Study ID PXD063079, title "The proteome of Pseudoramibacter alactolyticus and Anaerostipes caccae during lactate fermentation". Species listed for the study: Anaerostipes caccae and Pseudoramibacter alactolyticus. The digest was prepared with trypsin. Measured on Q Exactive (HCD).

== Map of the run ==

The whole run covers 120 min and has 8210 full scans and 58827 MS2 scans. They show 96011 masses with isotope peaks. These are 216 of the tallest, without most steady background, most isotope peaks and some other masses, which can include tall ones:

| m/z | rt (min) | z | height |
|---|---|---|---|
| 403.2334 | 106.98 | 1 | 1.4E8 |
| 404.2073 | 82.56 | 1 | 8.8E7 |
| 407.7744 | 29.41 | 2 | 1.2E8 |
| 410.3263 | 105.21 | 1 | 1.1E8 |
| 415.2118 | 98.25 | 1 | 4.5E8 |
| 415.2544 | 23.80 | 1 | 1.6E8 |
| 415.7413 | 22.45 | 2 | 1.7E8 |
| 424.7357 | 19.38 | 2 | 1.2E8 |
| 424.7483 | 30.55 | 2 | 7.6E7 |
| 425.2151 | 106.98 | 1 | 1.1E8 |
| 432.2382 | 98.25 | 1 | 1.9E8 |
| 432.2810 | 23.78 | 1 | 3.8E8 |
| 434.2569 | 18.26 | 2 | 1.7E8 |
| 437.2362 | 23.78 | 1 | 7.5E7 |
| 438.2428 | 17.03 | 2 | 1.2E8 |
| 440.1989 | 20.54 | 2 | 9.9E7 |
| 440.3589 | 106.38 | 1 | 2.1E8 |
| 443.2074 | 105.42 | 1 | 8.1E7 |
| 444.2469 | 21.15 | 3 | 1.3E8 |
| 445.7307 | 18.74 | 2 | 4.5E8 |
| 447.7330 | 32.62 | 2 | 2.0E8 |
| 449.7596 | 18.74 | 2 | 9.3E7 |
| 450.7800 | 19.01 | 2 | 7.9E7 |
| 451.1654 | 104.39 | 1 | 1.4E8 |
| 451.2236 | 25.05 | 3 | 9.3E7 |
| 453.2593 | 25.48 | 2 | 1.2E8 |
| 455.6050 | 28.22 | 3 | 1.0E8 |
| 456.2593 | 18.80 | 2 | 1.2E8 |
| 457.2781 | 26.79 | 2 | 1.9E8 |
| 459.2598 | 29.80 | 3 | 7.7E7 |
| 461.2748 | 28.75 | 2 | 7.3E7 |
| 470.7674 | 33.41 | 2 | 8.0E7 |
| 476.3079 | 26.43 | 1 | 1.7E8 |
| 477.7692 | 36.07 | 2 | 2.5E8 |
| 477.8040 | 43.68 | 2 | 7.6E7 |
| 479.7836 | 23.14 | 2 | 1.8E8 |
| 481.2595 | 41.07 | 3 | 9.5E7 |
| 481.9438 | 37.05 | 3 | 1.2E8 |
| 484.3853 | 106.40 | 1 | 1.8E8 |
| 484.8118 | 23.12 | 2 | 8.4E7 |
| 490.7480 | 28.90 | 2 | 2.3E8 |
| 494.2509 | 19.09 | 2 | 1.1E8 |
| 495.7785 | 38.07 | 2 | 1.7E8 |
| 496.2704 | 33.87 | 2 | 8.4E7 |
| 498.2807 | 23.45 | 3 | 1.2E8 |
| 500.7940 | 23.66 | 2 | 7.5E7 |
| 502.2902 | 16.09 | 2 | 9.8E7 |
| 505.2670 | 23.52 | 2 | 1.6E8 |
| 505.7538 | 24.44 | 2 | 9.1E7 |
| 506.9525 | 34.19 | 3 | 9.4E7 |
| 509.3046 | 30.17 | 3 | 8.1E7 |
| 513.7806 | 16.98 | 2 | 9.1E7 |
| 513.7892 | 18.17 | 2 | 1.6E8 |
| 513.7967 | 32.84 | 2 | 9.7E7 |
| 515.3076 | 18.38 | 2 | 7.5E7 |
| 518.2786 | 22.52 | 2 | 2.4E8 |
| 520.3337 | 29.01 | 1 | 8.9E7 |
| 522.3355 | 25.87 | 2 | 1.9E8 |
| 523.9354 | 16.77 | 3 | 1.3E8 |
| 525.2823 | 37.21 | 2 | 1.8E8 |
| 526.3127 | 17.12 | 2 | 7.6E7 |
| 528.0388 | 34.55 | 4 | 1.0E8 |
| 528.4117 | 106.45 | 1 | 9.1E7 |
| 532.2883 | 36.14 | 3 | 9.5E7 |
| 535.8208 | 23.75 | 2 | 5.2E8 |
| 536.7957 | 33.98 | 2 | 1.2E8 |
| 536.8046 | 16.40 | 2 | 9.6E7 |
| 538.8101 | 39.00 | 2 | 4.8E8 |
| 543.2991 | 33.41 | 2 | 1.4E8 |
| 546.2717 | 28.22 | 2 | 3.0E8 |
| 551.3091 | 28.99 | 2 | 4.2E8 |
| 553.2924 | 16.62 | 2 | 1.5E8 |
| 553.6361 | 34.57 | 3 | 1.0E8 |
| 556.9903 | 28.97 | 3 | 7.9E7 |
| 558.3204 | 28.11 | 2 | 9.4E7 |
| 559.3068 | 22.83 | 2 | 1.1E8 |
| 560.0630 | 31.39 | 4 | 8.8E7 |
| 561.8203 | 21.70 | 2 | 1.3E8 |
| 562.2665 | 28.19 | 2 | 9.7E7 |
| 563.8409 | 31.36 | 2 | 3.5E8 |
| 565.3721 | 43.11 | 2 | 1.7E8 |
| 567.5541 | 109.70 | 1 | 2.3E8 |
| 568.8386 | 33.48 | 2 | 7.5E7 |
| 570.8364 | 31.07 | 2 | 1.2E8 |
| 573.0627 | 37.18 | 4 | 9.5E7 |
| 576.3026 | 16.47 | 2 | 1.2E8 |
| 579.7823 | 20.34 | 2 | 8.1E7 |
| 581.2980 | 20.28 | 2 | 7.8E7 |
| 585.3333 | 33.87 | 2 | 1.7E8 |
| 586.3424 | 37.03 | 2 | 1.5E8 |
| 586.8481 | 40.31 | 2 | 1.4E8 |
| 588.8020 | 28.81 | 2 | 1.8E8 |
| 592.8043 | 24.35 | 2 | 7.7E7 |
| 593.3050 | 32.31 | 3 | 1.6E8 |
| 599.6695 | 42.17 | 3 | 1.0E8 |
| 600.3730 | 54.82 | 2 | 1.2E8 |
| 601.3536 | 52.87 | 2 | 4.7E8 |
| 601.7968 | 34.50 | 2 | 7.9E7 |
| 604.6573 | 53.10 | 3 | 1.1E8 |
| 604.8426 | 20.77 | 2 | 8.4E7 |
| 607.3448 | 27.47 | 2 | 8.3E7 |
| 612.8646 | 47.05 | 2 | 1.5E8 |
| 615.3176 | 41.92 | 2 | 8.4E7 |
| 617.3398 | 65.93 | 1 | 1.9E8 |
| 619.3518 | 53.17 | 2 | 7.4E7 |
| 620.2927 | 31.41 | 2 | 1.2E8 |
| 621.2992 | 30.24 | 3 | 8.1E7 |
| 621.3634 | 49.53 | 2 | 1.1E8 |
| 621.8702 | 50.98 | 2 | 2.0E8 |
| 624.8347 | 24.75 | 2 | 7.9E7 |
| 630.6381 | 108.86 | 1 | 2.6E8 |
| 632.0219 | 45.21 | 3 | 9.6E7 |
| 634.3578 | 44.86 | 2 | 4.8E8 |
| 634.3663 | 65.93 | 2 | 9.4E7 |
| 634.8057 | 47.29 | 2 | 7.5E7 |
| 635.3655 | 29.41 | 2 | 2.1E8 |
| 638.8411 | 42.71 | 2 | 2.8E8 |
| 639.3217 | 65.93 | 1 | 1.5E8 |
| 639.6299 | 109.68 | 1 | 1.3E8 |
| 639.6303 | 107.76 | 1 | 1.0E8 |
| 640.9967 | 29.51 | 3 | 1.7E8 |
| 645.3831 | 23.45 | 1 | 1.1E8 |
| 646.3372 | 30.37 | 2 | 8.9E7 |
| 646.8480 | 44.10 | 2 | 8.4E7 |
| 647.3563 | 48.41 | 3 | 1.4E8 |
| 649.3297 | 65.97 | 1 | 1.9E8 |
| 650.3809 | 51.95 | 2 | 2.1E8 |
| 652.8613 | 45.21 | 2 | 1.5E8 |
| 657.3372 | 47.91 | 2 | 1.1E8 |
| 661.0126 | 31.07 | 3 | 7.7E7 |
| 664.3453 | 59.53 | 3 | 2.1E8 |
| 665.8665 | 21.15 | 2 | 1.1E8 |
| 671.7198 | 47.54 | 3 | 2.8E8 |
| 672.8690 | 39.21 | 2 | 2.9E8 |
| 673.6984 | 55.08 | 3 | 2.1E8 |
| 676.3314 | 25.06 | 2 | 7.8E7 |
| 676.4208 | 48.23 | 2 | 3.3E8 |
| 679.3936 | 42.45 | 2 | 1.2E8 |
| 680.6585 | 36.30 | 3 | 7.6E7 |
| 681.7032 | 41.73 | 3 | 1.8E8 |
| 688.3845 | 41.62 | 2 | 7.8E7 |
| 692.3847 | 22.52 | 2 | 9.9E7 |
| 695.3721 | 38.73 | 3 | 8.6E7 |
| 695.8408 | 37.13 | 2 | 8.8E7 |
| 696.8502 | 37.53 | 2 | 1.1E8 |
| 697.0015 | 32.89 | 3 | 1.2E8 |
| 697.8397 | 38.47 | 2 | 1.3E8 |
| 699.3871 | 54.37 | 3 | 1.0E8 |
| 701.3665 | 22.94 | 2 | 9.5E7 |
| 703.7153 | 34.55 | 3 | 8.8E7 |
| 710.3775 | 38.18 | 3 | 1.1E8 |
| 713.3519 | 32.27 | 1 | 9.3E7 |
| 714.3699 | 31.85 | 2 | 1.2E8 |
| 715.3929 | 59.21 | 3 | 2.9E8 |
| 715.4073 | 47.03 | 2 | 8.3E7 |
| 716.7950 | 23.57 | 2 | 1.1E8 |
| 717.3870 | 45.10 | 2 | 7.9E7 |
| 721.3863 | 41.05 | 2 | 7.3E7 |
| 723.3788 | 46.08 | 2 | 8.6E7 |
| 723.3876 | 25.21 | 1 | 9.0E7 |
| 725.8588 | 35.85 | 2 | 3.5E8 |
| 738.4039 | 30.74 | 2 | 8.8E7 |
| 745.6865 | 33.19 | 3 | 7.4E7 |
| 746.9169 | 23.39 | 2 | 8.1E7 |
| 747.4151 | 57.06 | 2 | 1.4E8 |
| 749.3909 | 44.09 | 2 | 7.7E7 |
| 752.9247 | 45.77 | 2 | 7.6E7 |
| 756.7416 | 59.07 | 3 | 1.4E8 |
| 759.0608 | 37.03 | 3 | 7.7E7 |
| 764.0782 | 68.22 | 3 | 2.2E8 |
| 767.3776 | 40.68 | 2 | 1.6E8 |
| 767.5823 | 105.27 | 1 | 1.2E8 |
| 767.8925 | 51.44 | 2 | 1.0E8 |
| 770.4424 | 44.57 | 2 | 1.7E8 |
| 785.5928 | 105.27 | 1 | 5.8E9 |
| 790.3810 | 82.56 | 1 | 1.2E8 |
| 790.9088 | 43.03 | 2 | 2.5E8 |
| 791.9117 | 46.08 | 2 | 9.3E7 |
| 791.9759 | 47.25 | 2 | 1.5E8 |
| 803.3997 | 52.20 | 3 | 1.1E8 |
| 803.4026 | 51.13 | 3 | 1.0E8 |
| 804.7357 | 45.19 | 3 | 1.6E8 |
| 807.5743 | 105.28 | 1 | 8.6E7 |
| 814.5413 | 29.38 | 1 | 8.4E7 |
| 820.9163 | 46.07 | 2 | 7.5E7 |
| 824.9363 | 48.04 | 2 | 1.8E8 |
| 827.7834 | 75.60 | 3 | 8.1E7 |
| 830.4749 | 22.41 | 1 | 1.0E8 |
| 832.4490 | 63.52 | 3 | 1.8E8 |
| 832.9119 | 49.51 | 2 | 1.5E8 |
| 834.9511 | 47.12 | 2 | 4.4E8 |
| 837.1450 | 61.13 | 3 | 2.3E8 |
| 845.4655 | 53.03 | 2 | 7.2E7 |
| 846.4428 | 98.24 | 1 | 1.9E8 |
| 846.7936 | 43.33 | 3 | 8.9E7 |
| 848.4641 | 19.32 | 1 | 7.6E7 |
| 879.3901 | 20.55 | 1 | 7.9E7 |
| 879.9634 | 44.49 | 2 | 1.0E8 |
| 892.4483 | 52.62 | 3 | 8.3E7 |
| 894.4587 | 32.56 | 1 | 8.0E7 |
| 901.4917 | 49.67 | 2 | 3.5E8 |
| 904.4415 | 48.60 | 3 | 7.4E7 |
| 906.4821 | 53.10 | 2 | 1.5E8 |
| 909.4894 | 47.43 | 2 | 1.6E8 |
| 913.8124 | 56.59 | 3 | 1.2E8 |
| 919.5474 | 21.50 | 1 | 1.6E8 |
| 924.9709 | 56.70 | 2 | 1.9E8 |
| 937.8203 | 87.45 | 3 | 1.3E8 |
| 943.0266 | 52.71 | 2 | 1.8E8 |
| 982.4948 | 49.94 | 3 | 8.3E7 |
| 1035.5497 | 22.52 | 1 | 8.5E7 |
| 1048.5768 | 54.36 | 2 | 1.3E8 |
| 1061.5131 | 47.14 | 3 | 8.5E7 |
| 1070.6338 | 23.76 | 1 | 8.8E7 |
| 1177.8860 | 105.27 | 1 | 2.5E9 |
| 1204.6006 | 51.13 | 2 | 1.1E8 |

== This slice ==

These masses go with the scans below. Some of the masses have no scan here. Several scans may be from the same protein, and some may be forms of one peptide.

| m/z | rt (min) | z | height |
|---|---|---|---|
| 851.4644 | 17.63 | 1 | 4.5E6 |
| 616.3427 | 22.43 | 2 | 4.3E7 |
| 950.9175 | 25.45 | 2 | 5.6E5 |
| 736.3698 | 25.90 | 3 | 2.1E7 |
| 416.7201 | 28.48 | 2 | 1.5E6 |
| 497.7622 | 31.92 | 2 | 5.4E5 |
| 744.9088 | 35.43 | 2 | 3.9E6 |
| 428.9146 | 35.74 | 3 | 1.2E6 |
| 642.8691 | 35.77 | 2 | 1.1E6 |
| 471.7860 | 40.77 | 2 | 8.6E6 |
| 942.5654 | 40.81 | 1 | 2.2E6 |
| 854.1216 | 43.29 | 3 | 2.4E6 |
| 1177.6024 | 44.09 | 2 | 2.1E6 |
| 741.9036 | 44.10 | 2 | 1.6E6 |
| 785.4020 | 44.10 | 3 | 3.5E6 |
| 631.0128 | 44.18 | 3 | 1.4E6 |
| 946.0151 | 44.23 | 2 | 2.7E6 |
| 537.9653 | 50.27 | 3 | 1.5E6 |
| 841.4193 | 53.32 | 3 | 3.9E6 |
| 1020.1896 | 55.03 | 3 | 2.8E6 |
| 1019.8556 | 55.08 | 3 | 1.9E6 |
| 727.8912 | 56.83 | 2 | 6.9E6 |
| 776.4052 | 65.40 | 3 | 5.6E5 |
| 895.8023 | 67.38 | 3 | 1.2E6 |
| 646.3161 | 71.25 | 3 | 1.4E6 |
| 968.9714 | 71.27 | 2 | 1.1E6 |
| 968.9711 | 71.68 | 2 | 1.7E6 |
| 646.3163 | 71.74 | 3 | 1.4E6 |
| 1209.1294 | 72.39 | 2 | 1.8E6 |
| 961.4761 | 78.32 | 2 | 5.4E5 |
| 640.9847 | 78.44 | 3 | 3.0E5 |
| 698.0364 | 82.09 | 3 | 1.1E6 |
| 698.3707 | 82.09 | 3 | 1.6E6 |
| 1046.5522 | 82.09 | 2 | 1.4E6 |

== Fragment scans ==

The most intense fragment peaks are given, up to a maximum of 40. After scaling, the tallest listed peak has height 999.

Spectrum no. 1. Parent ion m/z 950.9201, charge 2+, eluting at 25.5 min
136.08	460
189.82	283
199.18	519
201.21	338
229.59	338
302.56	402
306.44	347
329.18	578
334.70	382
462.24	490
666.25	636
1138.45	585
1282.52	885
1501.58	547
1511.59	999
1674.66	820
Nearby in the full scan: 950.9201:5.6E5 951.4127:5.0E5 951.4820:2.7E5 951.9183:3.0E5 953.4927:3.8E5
Assignments:
136.08,imm(Y)
199.18,a2
666.25,y5
1138.45,y9
1282.52,y11
1511.59,y13
1674.66,y14
Candidate: ILYNDGSEETIEC(+57.02)DSR (prob. 0.90)
From: Oxidoreductase, NAD-binding domain protein (ANACAC_00074, B0M947, Anaerostipes caccae)

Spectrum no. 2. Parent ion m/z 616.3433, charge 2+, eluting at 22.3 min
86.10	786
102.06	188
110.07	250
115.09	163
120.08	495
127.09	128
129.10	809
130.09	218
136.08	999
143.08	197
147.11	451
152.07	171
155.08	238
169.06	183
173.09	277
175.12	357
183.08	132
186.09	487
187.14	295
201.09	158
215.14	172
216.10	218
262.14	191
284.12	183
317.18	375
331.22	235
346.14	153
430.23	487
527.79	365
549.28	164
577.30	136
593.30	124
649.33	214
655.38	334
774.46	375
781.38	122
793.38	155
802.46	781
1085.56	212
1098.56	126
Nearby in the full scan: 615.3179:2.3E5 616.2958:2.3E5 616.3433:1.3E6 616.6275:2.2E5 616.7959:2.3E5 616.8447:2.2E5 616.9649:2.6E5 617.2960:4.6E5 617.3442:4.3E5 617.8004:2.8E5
Assignments:
86.10,imm(L/I)
120.08,imm(F)
129.10,y1-H2O
130.09,y1-NH3
147.11,y1
262.14,y2
284.12,internal PAD
430.23,y4
577.30,y5
655.38,b6
774.46,a7
802.46,b7
Candidate: RQTGIVFPADK (prob. 0.90)
From: Oxidoreductase, NAD-binding domain protein (ANACAC_00074, B0M947, Anaerostipes caccae)

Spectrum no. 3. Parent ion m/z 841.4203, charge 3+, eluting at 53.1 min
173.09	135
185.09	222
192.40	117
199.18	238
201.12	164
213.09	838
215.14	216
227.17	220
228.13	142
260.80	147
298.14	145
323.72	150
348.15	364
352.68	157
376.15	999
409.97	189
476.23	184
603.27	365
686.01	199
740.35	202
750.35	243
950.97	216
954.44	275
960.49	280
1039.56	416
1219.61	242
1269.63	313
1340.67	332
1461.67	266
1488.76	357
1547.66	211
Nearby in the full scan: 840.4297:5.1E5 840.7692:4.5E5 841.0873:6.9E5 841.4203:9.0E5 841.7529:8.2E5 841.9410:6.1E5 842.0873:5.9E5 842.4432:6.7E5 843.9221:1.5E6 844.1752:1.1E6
Assignments: no assignments
Candidate: no peptide assigned

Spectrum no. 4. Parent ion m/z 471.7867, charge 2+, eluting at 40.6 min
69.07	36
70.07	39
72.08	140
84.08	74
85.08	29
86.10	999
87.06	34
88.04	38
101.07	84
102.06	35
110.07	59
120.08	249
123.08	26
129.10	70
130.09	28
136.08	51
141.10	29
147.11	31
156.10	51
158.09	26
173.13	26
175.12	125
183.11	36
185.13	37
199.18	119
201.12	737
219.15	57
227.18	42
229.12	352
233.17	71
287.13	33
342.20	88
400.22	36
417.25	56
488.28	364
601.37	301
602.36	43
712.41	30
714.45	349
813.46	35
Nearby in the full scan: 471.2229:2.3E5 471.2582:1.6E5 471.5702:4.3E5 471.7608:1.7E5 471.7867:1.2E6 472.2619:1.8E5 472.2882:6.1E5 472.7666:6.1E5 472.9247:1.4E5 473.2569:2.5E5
Assignments:
86.10,imm(L/I)
88.04,a1
102.06,imm(E)
158.09,y1-NH3
175.12,y1
185.13,internal IA
199.18,internal IL-CO
201.12,a2
227.18,internal IL
229.12,b2
287.13,y2-NH3
342.20,b3
400.22,y3-NH3
417.25,y3
488.28,y4
601.37,y5
714.45,y6
Candidate: DILIALER (prob. 0.99)
From: Pyridine nucleotide-disulfide oxidoreductase (ANACAC_01731, B0MDT8, Anaerostipes caccae)

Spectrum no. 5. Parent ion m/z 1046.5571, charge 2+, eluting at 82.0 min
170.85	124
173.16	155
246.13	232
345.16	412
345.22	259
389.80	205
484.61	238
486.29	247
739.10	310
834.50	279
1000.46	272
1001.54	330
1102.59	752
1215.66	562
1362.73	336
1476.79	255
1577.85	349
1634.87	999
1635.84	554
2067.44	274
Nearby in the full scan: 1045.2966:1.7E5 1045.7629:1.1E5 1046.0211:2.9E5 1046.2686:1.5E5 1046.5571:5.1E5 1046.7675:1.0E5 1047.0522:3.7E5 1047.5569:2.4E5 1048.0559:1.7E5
Assignments:
345.16,b3
345.22,y3
1001.54,y8
1102.59,y9
1215.66,y10
1362.73,y11
1476.79,y12
1577.85,y13
1634.87,y14
Candidate: LAC(+57.02)IGTNFITDWLLEGIR (prob. 0.90)
From: Oxidoreductase, NAD-binding domain protein (ANACAC_00074, B0M947, Anaerostipes caccae)

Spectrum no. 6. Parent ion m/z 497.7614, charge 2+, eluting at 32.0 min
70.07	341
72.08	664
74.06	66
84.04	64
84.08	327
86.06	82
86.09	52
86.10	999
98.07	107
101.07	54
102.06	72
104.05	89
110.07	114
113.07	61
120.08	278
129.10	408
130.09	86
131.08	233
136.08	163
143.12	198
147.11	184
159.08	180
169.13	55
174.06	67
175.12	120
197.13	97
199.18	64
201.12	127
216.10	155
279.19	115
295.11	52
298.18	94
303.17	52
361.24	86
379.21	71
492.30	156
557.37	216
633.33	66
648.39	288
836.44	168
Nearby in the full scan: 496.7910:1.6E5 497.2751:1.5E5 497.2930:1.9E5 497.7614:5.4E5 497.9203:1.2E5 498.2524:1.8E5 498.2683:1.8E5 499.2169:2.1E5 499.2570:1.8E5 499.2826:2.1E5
Assignments:
72.08,imm(V)
86.10,imm(L/I)
104.05,imm(M)
120.08,imm(F)
131.08,a2
159.08,b2
175.12,y1
216.10,b3
379.21,y3
492.30,y4
648.39,y6
836.44,y8
Candidate: SAGMGVIGFR (prob. 0.99)
From: HAD hydrolase, family IA, variant 3 (ANACAC_00559, B0MAI4, Anaerostipes caccae)

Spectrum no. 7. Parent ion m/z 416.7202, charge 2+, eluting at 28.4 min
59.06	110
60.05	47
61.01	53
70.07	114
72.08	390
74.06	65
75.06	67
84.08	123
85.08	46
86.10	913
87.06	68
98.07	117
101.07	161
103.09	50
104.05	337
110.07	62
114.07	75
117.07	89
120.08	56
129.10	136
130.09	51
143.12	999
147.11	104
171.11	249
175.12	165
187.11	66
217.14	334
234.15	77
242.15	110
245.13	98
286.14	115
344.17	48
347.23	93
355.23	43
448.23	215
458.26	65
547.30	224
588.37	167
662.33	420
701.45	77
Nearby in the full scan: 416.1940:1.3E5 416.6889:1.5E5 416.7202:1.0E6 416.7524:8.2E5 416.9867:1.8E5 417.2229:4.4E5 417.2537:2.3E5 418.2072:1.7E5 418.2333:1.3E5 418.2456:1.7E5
Assignments:
60.05,imm(S)
72.08,imm(V)
86.10,imm(L/I)
143.12,a2
171.11,b2
175.12,y1
187.11,internal VS
286.14,b3
344.17,y2-NH3
448.23,y3
547.30,y4
662.33,y5
Candidate: GLDVSWR (prob. 0.98)
From: Uncharacterized protein (ANACAC_00962, B0MC19, Anaerostipes caccae)

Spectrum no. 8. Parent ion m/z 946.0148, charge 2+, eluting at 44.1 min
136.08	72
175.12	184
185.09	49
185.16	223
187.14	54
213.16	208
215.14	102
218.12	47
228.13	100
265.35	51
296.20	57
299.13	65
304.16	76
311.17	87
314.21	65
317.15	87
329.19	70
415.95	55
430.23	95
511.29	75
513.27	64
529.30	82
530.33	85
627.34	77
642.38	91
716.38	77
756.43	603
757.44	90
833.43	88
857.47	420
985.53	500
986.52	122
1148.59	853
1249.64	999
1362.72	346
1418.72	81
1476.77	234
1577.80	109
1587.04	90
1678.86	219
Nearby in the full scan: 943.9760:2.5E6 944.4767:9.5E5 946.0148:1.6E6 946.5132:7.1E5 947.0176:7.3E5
Assignments:
136.08,imm(Y)
175.12,y1
185.16,a2
187.14,internal IT-CO
213.16,b2
215.14,internal IT
228.13,internal NL
296.20,b3-H2O
299.13,internal TTN-H2O
304.16,y2
314.21,b3
317.15,internal TTN
430.23,internal ITTN
511.29,b5-H2O
529.30,b5
530.33,y4
642.38,b6
756.43,y6
857.47,y7
985.53,y8
1148.59,y9
1249.64,y10
1362.72,y11
1476.77,y12
1577.80,y13
1678.86,y14
Candidate: VITTNLTYQTPELLER (prob. 0.99)
From: ribose-phosphate diphosphokinase (prs, B0MG66, Anaerostipes caccae)

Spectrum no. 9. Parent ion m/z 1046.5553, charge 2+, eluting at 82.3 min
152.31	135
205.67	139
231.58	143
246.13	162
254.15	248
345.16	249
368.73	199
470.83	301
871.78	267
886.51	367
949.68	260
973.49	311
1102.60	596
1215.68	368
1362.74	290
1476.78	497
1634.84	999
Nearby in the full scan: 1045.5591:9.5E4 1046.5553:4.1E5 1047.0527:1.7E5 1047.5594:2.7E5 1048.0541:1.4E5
The same precursor as scan 5 and at about the same time. Shared peaks include scan 5's b3, y9, y10, y11, y12 and y14.
Assignments:
345.16,b3
886.51,y7
973.49,b9-NH3
1102.60,y9
1215.68,y10
1362.74,y11
1476.78,y12
1634.84,y14
Candidate: LAC(+57.02)IGTNFITDWLLEGIR (prob. 0.90)
From: Oxidoreductase, NAD-binding domain protein (ANACAC_00074, B0M947, Anaerostipes caccae)

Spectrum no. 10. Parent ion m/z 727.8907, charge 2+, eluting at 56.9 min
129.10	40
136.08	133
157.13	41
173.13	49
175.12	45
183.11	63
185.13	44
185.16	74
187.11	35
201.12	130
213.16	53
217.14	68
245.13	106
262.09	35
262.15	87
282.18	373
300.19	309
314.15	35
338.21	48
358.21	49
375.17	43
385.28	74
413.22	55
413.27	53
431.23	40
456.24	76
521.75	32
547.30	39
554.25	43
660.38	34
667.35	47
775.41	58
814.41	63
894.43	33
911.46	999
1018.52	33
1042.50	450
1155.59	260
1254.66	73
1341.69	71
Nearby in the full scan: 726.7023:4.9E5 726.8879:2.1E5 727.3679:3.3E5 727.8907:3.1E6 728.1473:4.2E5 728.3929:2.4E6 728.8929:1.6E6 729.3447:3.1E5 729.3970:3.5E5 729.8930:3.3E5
Assignments:
136.08,imm(Y)
173.13,a2
175.12,y1
183.11,b2-H2O
185.16,internal VI-CO
187.11,internal SV
201.12,b2
213.16,internal VI
217.14,internal IM-CO
245.13,internal IM
262.15,y2
282.18,b3-H2O
300.19,b3
358.21,internal PFL
385.28,a4
413.27,b4
431.23,internal SVIM
456.24,y7^2
521.75,y8^2
554.25,y4
667.35,y5
814.41,y6
894.43,y7-NH3
911.46,y7
1042.50,y8
1155.59,y9
1254.66,y10
1341.69,y11
Candidate: ISVIMPFLYESR (prob. 0.99)
From: ribose-phosphate diphosphokinase (prs, B0MG66, Anaerostipes caccae)

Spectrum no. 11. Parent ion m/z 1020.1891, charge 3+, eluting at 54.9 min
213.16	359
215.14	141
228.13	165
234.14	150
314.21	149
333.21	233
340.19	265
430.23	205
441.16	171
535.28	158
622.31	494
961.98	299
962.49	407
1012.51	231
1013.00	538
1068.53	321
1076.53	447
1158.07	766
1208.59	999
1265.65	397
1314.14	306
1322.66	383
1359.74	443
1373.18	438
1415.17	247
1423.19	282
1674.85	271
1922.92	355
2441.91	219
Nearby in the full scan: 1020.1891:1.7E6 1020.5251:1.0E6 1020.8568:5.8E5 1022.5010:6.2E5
Assignments:
213.16,b2
215.14,internal IT
228.13,internal NL
234.14,y2
314.21,b3
333.21,y3
340.19,internal PEL
430.23,y4-H2O
535.28,y5
622.31,y6
961.98,y16^2
962.49,y16^2 isotope
1012.51,y17^2
1013.00,y17^2 isotope
1076.53,y18^2
1158.07,y19^2
1208.59,y20^2
1423.19,y24^2
Candidate: VITTNLTYQTPELLERDWYVSSDVSK at M+1 (prob. 0.80); alternatively VITTN(+0.98)LTYQTPELLERDWYVSSDVSK (prob. 0.10)
From: ribose-phosphate diphosphokinase (prs, B0MG66, Anaerostipes caccae)

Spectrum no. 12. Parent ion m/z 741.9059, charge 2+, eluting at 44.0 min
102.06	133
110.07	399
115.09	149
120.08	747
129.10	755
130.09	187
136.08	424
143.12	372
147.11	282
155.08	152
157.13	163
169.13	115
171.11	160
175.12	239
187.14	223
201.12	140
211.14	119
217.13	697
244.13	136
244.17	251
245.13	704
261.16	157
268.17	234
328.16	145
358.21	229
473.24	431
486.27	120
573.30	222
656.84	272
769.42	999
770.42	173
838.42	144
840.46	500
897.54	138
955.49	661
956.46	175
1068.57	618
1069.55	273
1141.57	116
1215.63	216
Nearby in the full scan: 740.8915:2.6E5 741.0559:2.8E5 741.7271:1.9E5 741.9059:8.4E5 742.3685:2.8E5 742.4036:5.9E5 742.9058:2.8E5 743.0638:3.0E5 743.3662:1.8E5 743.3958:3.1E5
Assignments: no assignments
Candidate: no reliable match

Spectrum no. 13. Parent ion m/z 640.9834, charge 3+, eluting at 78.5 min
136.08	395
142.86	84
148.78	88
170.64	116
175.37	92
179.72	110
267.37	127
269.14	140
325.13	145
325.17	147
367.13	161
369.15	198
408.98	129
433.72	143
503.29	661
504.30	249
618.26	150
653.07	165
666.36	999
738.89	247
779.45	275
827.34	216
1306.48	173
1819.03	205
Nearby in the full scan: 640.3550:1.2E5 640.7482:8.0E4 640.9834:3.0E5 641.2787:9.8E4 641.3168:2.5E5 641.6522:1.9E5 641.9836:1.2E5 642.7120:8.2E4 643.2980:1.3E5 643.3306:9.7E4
Assignments:
136.08,imm(Y)
325.17,y6-NH3^2
503.29,y5
666.36,y6
779.45,y7
827.34,b7
Candidate: IGDFAC(+57.02)YIAMLYGLSAR (prob. 0.90)
From: Uncharacterized protein (ANACAC_00962, B0MC19, Anaerostipes caccae)

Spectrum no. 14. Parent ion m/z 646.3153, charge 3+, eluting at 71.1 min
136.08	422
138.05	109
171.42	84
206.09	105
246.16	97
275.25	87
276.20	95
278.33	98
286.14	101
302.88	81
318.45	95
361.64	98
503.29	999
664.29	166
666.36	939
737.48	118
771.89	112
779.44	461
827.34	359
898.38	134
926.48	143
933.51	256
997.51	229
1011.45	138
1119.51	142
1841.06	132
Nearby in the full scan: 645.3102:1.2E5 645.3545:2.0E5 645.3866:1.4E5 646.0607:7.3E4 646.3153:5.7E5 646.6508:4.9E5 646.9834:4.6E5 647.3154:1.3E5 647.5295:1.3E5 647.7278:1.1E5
Against scan 13, this peptide measures about 16.00 Da heavier. Recurring here: that scan's b7, y5, y6 and y7.
Assignments:
136.08,imm(Y)
246.16,y2
286.14,b3
503.29,y5
664.29,b6
666.36,y6
779.44,y7
827.34,b7
926.48,y8
933.51,y9-CH4SO
997.51,y9
1011.45,b9
Candidate: IGDFAC(+57.02)YIAM(+15.99)LYGLSAR (prob. 0.99)
From: Uncharacterized protein (ANACAC_00962, B0MC19, Anaerostipes caccae)

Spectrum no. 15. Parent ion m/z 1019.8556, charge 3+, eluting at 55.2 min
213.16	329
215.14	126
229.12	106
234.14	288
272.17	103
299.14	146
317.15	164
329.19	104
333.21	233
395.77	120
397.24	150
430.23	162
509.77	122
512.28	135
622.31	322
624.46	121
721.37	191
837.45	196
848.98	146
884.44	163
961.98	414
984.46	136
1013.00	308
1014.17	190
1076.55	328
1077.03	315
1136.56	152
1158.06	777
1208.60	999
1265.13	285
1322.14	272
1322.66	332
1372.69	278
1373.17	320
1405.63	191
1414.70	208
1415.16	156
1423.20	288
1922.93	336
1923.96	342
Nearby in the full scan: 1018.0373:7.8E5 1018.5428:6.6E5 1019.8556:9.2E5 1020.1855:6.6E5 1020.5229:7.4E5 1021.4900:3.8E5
Assignments:
213.16,b2
215.14,internal IT
234.14,y2
299.14,internal TTN-H2O
317.15,internal TTN
333.21,y3
397.24,b4-H2O
430.23,y4-H2O
512.28,b5-NH3
622.31,y6
721.37,y7
884.44,y8
961.98,y16^2
1014.17,precursor-NH3^3
1076.55,y18^2
1158.06,y19^2
1208.60,y20^2
1265.13,y21^2
1322.14,y22^2
1372.69,y23^2
1414.70,y24-NH3^2
1423.20,y24^2
1922.93,y16
Candidate: VITTNLTYQTPELLERDWYVSSDVSK (prob. 0.99)
From: ribose-phosphate diphosphokinase (prs, B0MG66, Anaerostipes caccae)

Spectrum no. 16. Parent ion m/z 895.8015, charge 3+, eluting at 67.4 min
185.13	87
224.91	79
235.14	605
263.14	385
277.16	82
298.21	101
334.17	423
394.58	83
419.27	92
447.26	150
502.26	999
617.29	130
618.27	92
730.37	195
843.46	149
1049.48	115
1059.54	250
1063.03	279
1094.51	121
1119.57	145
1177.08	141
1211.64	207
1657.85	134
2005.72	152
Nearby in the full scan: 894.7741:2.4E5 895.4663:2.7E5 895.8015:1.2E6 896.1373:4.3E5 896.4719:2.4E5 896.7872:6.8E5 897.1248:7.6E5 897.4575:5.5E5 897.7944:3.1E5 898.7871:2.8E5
Assignments:
185.13,internal AL
235.14,a2
263.14,b2
298.21,internal ALL
334.17,b3
447.26,b4
502.26,y4
617.29,y5
730.37,y6
843.46,y7
1059.54,y9
1063.03,y19^2
1119.57,y20^2
1211.64,y22^2
Candidate: YVALLIDTLNHN(+0.98)GSISELLDPTER at M+1 (prob. 0.75); alternatively YVALLIDTLN(+0.98)HNGSISELLDPTER at M+1 (prob. 0.15)
From: ribose-phosphate diphosphokinase (prs, B0MG66, Anaerostipes caccae)

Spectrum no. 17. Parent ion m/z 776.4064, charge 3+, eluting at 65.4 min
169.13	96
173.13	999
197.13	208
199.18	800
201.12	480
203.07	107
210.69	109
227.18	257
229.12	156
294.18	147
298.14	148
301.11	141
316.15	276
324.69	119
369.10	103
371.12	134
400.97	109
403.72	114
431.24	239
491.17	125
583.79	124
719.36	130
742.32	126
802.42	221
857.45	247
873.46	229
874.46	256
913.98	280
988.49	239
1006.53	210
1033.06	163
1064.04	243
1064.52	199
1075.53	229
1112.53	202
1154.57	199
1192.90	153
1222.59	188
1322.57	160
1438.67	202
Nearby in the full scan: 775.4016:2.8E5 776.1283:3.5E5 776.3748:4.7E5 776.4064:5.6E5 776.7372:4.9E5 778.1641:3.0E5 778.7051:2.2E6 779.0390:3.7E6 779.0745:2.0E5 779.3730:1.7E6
Assignments:
173.13,a2
201.12,b2
298.14,b3-H2O
301.11,internal DGQ
316.15,b3
857.45,y16^2
913.98,y17^2
1006.53,y19^2
1064.04,y20^2
1154.57,y11
Candidate: SLDGQLDAFLLDHTAQALEAAK (prob. 0.60)
From: Glutamyl-tRNA(Gln) amidotransferase subunit A (gatA, E6MEU2, Pseudoramibacter alactolyticus), if the peptide is right

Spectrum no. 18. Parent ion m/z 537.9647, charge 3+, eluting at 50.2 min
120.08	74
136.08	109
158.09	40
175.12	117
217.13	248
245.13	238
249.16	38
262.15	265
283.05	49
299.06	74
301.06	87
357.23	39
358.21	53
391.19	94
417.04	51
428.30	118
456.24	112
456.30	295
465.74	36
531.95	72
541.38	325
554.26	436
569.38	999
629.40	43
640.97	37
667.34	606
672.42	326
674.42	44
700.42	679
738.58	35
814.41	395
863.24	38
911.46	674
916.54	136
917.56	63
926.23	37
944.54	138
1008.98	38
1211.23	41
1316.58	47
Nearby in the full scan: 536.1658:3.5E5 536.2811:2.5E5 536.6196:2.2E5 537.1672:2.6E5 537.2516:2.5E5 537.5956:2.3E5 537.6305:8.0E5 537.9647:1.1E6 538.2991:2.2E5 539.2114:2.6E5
Assignments:
120.08,imm(F)
136.08,imm(Y)
158.09,y1-NH3
175.12,y1
245.13,y2-NH3
262.15,y2
357.23,b3
358.21,internal PFL
391.19,y3
428.30,a4
456.24,y7^2
456.30,b4
531.95,precursor-NH3^3
541.38,a5
554.26,y4
569.38,b5
667.34,y5
672.42,a6
700.42,b6
814.41,y6
911.46,y7
916.54,a8
944.54,b8
Candidate: RISVIMPFLYESR at M+1 (prob. 0.99)
From: ribose-phosphate diphosphokinase (prs, B0MG66, Anaerostipes caccae)

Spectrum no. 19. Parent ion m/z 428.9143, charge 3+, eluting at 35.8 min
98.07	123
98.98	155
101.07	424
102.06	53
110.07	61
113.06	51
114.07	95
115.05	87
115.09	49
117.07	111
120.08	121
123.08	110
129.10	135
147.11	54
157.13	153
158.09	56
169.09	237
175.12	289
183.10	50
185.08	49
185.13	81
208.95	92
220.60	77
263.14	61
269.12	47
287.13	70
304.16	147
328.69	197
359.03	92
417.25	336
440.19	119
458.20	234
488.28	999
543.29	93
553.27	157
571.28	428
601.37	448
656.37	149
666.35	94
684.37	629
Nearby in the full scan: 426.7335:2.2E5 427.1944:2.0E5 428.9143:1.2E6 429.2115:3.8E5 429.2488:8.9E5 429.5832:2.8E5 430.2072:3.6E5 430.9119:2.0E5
Compared with scan 4, this peptide measures about 342.16 Da heavier. The peaks in common include that scan's y1, y3, y4 and y5. Shifted by that mass: scan 4's b2 to 571.28 (b5 here), b3 to 684.37 (b6 here).
Assignments:
102.06,a1
157.13,internal IA-CO
158.09,y1-NH3
175.12,y1
185.13,internal IA
220.60,b4-H2O^2
287.13,y2-NH3
304.16,y2
417.25,y3
440.19,b4-H2O
458.20,b4
488.28,y4
543.29,a5
553.27,b5-H2O
571.28,b5
601.37,y5
656.37,a6
666.35,b6-H2O
684.37,b6
Candidate: EGRDILIALER (prob. 0.99)
From: Pyridine nucleotide-disulfide oxidoreductase (ANACAC_01731, B0MDT8, Anaerostipes caccae)

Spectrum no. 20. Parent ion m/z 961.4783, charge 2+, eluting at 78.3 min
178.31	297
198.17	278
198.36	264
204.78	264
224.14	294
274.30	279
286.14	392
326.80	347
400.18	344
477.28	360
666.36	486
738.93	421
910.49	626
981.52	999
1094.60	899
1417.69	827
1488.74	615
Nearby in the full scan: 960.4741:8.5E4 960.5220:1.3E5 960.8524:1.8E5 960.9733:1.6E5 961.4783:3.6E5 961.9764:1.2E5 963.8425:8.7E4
Assignments:
286.14,b3
666.36,y6
910.49,y8
981.52,y9
1094.60,y10
1417.69,y12
1488.74,y13
Candidate: IGDFAC(+57.02)YIAMLYGLSAR at M+1 (prob. 0.90)
From: Uncharacterized protein (ANACAC_00962, B0MC19, Anaerostipes caccae)

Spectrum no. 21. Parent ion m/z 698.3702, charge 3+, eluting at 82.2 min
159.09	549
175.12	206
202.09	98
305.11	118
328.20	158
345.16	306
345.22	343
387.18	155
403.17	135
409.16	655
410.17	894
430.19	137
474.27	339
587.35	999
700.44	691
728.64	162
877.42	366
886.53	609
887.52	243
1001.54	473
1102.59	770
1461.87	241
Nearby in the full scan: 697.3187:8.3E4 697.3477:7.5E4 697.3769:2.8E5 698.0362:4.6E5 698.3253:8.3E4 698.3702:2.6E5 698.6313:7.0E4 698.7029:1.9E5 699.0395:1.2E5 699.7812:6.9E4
Assignments:
159.09,imm(W)
175.12,y1
345.16,b3
345.22,y3
403.17,internal TDW
474.27,y4
587.35,y5
700.44,y6
877.42,b8
1001.54,y8
1102.59,y9
Candidate: LAC(+57.02)IGTNFITDWLLEGIR at M+1 (prob. 0.99)
From: Oxidoreductase, NAD-binding domain protein (ANACAC_00074, B0M947, Anaerostipes caccae)

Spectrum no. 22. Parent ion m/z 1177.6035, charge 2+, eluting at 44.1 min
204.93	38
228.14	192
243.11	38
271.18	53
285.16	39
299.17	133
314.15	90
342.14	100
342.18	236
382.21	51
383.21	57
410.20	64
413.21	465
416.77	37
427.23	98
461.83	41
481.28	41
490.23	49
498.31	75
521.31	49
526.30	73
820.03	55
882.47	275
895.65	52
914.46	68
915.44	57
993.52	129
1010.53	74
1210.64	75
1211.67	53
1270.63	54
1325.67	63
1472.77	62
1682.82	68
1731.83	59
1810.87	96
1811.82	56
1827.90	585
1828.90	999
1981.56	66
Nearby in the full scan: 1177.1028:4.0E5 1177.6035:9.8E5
Assignments:
228.14,b2
243.11,internal QN
299.17,internal NAI
314.15,internal QNA
342.18,b3
413.21,b4
427.23,internal QNAI
490.23,internal QPTY
498.31,a5
521.31,y4
526.30,b5
882.47,y7
914.46,y16^2
993.52,y8-NH3
1010.53,y8
1210.64,y10
1325.67,y11
1810.87,y16-NH3
1827.90,y16
1828.90,y16 isotope
Candidate: VQNAIPNSGFDTVQPTYQFVK at M+1 (prob. 0.90)
From: ribose-phosphate diphosphokinase (prs, B0MG66, Anaerostipes caccae)

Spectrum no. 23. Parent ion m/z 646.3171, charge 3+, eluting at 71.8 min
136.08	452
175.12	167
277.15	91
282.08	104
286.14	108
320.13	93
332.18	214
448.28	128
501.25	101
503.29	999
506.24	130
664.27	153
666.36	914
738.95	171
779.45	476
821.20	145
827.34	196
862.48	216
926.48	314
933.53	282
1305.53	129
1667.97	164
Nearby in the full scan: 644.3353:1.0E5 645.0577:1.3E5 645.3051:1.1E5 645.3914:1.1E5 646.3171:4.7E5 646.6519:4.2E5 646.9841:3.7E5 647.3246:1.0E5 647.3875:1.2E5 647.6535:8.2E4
The same precursor as scan 14. The peaks in common include that scan's b3, b7, y5, y6, y7 and y8.
Assignments:
136.08,imm(Y)
175.12,y1
277.15,internal YI
286.14,b3
320.13,internal GDF
503.29,y5
664.27,b6
666.36,y6
779.45,y7
827.34,b7
862.48,y8-CH4SO
926.48,y8
Candidate: IGDFAC(+57.02)YIAM(+15.99)LYGLSAR (prob. 0.99)
From: Uncharacterized protein (ANACAC_00962, B0MC19, Anaerostipes caccae)

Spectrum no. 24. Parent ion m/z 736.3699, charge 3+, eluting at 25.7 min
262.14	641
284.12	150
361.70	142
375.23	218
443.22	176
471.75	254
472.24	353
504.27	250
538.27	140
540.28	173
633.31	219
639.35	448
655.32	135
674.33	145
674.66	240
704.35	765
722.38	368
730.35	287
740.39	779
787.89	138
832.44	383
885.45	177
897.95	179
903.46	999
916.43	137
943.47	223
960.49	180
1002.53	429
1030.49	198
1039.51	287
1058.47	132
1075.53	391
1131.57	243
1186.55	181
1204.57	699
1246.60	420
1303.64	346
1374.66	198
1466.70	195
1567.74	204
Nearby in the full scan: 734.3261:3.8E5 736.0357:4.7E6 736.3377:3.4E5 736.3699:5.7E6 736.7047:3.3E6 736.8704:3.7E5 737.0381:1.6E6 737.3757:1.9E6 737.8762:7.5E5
Assignments: no assignments
Candidate: unidentified

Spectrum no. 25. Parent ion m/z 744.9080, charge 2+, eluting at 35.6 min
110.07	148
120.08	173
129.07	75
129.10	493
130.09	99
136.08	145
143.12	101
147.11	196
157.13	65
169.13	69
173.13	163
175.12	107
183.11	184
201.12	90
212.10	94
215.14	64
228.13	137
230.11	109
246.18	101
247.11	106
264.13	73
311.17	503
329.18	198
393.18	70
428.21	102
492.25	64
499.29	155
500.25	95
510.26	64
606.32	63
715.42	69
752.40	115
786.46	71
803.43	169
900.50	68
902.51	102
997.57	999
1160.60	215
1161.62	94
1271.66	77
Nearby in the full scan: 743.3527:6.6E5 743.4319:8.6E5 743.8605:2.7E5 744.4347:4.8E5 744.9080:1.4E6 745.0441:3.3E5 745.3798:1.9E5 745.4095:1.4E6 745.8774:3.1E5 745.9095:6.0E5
Assignments:
129.10,y1-H2O
130.09,y1-NH3
136.08,imm(Y)
147.11,y1
173.13,a2
183.11,b2-H2O
201.12,b2
212.10,internal PN
228.13,internal NL
230.11,internal TQ
246.18,y2
311.17,b3-H2O
329.18,b3
393.18,internal TQY
492.25,b4
499.29,y9^2
510.26,internal PNANL
997.57,y9
1271.66,y11-NH3
Candidate: VTQYPNANLLEVK (prob. 0.99)
From: Pyridine nucleotide-disulfide oxidoreductase (ANACAC_01731, B0MDT8, Anaerostipes caccae)

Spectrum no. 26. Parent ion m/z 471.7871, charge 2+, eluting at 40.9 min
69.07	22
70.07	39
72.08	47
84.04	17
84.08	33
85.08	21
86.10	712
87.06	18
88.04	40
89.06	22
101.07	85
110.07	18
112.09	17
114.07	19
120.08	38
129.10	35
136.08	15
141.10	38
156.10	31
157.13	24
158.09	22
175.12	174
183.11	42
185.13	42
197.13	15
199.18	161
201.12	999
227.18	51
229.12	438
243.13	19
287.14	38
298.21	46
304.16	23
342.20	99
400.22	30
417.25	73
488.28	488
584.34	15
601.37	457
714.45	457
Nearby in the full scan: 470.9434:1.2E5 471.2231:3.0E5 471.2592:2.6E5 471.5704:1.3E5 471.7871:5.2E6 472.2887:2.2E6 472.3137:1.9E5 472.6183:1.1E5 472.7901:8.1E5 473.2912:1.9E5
Same precursor as scan 4 and at about the same time. Recurring here: scan 4's b2, b3, y1, y3, y4, y5 and y6.
Assignments:
84.04,imm(E-H2O)
86.10,imm(L/I)
88.04,a1
112.09,imm(R-NH3)
157.13,internal IA-CO
158.09,y1-NH3
175.12,y1
185.13,internal IA
199.18,internal IL-CO
201.12,a2
227.18,internal IL
229.12,b2
243.13,internal LE
287.14,y2-NH3
298.21,internal LIA
304.16,y2
342.20,b3
400.22,y3-NH3
417.25,y3
488.28,y4
584.34,y5-NH3
601.37,y5
714.45,y6
Candidate: DILIALER (prob. 0.99)
From: Pyridine nucleotide-disulfide oxidoreductase (ANACAC_01731, B0MDT8, Anaerostipes caccae)

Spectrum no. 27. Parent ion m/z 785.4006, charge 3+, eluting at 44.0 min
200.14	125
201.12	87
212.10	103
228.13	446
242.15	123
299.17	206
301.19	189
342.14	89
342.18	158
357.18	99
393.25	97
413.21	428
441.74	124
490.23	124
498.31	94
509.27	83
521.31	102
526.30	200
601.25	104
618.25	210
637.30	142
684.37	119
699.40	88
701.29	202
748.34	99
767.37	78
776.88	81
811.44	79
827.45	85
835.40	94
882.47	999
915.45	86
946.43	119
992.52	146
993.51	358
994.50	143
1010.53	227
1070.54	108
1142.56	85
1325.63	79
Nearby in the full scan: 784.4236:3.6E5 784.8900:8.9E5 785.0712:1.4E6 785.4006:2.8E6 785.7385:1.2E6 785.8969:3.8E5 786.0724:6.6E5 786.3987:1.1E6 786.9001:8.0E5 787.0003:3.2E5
Assignments:
200.14,a2
201.12,internal TV
212.10,internal PN
228.13,b2
299.17,internal NAI
342.18,b3
393.25,y3
413.21,b4
441.74,y7^2
490.23,internal QPTY
498.31,a5
509.27,b5-NH3
521.31,y4
526.30,b5
618.25,internal PNSGFD
637.30,internal PTYQF
684.37,y5
882.47,y7
992.52,y8-H2O
993.51,y8-NH3
1010.53,y8
1325.63,b13-H2O
Candidate: VQNAIPNSGFDTVQPTYQFVK at M+1 (prob. 0.85)
From: ribose-phosphate diphosphokinase (prs, B0MG66, Anaerostipes caccae)

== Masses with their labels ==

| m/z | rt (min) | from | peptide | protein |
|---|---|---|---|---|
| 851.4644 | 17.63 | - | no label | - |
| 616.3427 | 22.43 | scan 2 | RQTGIVFPADK | Oxidoreductase, NAD-binding domain protein (B0M947) |
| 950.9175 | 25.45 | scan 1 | ILYNDGSEETIEC(+57.02)DSR | Oxidoreductase, NAD-binding domain protein (B0M947) |
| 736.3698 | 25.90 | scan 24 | no label | - |
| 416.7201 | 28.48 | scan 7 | GLDVSWR | Uncharacterized protein (B0MC19) |
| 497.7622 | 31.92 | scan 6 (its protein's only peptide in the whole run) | SAGMGVIGFR | HAD hydrolase, family IA, variant 3 (B0MAI4) (rests on one peptide) |
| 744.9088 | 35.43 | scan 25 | VTQYPNANLLEVK | Pyridine nucleotide-disulfide oxidoreductase (B0MDT8) |
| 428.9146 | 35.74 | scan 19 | EGRDILIALER | Pyridine nucleotide-disulfide oxidoreductase (B0MDT8) |
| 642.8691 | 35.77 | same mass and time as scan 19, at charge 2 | EGRDILIALER | Pyridine nucleotide-disulfide oxidoreductase (B0MDT8) |
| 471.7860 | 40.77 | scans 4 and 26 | DILIALER | Pyridine nucleotide-disulfide oxidoreductase (B0MDT8) |
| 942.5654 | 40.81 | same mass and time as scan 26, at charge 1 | DILIALER | Pyridine nucleotide-disulfide oxidoreductase (B0MDT8) |
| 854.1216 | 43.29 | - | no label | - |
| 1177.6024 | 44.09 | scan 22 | VQNAIPNSGFDTVQPTYQFVK at M+1 | prs |
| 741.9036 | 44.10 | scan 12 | no label | - |
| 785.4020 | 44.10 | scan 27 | VQNAIPNSGFDTVQPTYQFVK at M+1 | prs |
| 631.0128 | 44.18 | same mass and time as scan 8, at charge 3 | VITTNLTYQTPELLER | prs |
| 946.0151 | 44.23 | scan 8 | VITTNLTYQTPELLER | prs |
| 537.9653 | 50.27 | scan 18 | RISVIMPFLYESR at M+1 | prs |
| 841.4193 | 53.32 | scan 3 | no label | - |
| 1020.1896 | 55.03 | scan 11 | VITTNLTYQTPELLERDWYVSSDVSK at M+1 (uncertain) | prs |
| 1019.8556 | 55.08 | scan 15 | VITTNLTYQTPELLERDWYVSSDVSK | prs |
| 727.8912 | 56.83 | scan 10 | ISVIMPFLYESR | prs |
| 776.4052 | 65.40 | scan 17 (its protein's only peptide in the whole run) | SLDGQLDAFLLDHTAQALEAAK (uncertain) | gatA, if the peptide is right (rests on one peptide) |
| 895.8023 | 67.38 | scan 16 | YVALLIDTLNHN(+0.98)GSISELLDPTER at M+1 (uncertain) | prs |
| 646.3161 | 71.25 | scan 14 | IGDFAC(+57.02)YIAM(+15.99)LYGLSAR | Uncharacterized protein (B0MC19) |
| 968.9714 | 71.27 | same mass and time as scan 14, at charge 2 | IGDFAC(+57.02)YIAM(+15.99)LYGLSAR | Uncharacterized protein (B0MC19) |
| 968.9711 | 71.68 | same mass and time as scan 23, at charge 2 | IGDFAC(+57.02)YIAM(+15.99)LYGLSAR | Uncharacterized protein (B0MC19) |
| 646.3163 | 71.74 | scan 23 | IGDFAC(+57.02)YIAM(+15.99)LYGLSAR | Uncharacterized protein (B0MC19) |
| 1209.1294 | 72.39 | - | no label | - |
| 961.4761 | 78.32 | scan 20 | IGDFAC(+57.02)YIAMLYGLSAR at M+1 | Uncharacterized protein (B0MC19) |
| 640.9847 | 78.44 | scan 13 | IGDFAC(+57.02)YIAMLYGLSAR | Uncharacterized protein (B0MC19) |
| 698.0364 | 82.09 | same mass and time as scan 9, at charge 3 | LAC(+57.02)IGTNFITDWLLEGIR | Oxidoreductase, NAD-binding domain protein (B0M947) |
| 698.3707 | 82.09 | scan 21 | LAC(+57.02)IGTNFITDWLLEGIR at M+1 | Oxidoreductase, NAD-binding domain protein (B0M947) |
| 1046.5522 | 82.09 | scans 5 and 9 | LAC(+57.02)IGTNFITDWLLEGIR | Oxidoreductase, NAD-binding domain protein (B0M947) |

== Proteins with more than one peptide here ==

- Scans 1, 2, 5, 9 and 21: 3 peptides of Oxidoreductase, NAD-binding domain protein (ANACAC_00074, B0M947, Anaerostipes caccae). These scans cover residues 4-21, 260-275 and 315-325 of its 329 residues.
- Scans 4, 19, 25 and 26: 3 peptides of Pyridine nucleotide-disulfide oxidoreductase (ANACAC_01731, B0MDT8, Anaerostipes caccae). These scans cover residues 577-589 and 654-664 of its 668 residues.
- Scans 7, 13, 14, 20 and 23: 2 peptides of Uncharacterized protein (ANACAC_00962, B0MC19, Anaerostipes caccae). These scans cover residues 117-123 and 133-149 of its 149 residues.
- Scans 8, 10, 11, 15, 16, 18, 22 and 27: 6 peptides of ribose-phosphate diphosphokinase (prs, B0MG66, Anaerostipes caccae). These scans cover residues 23-35, 72-92 and 222-271 of its 281 residues.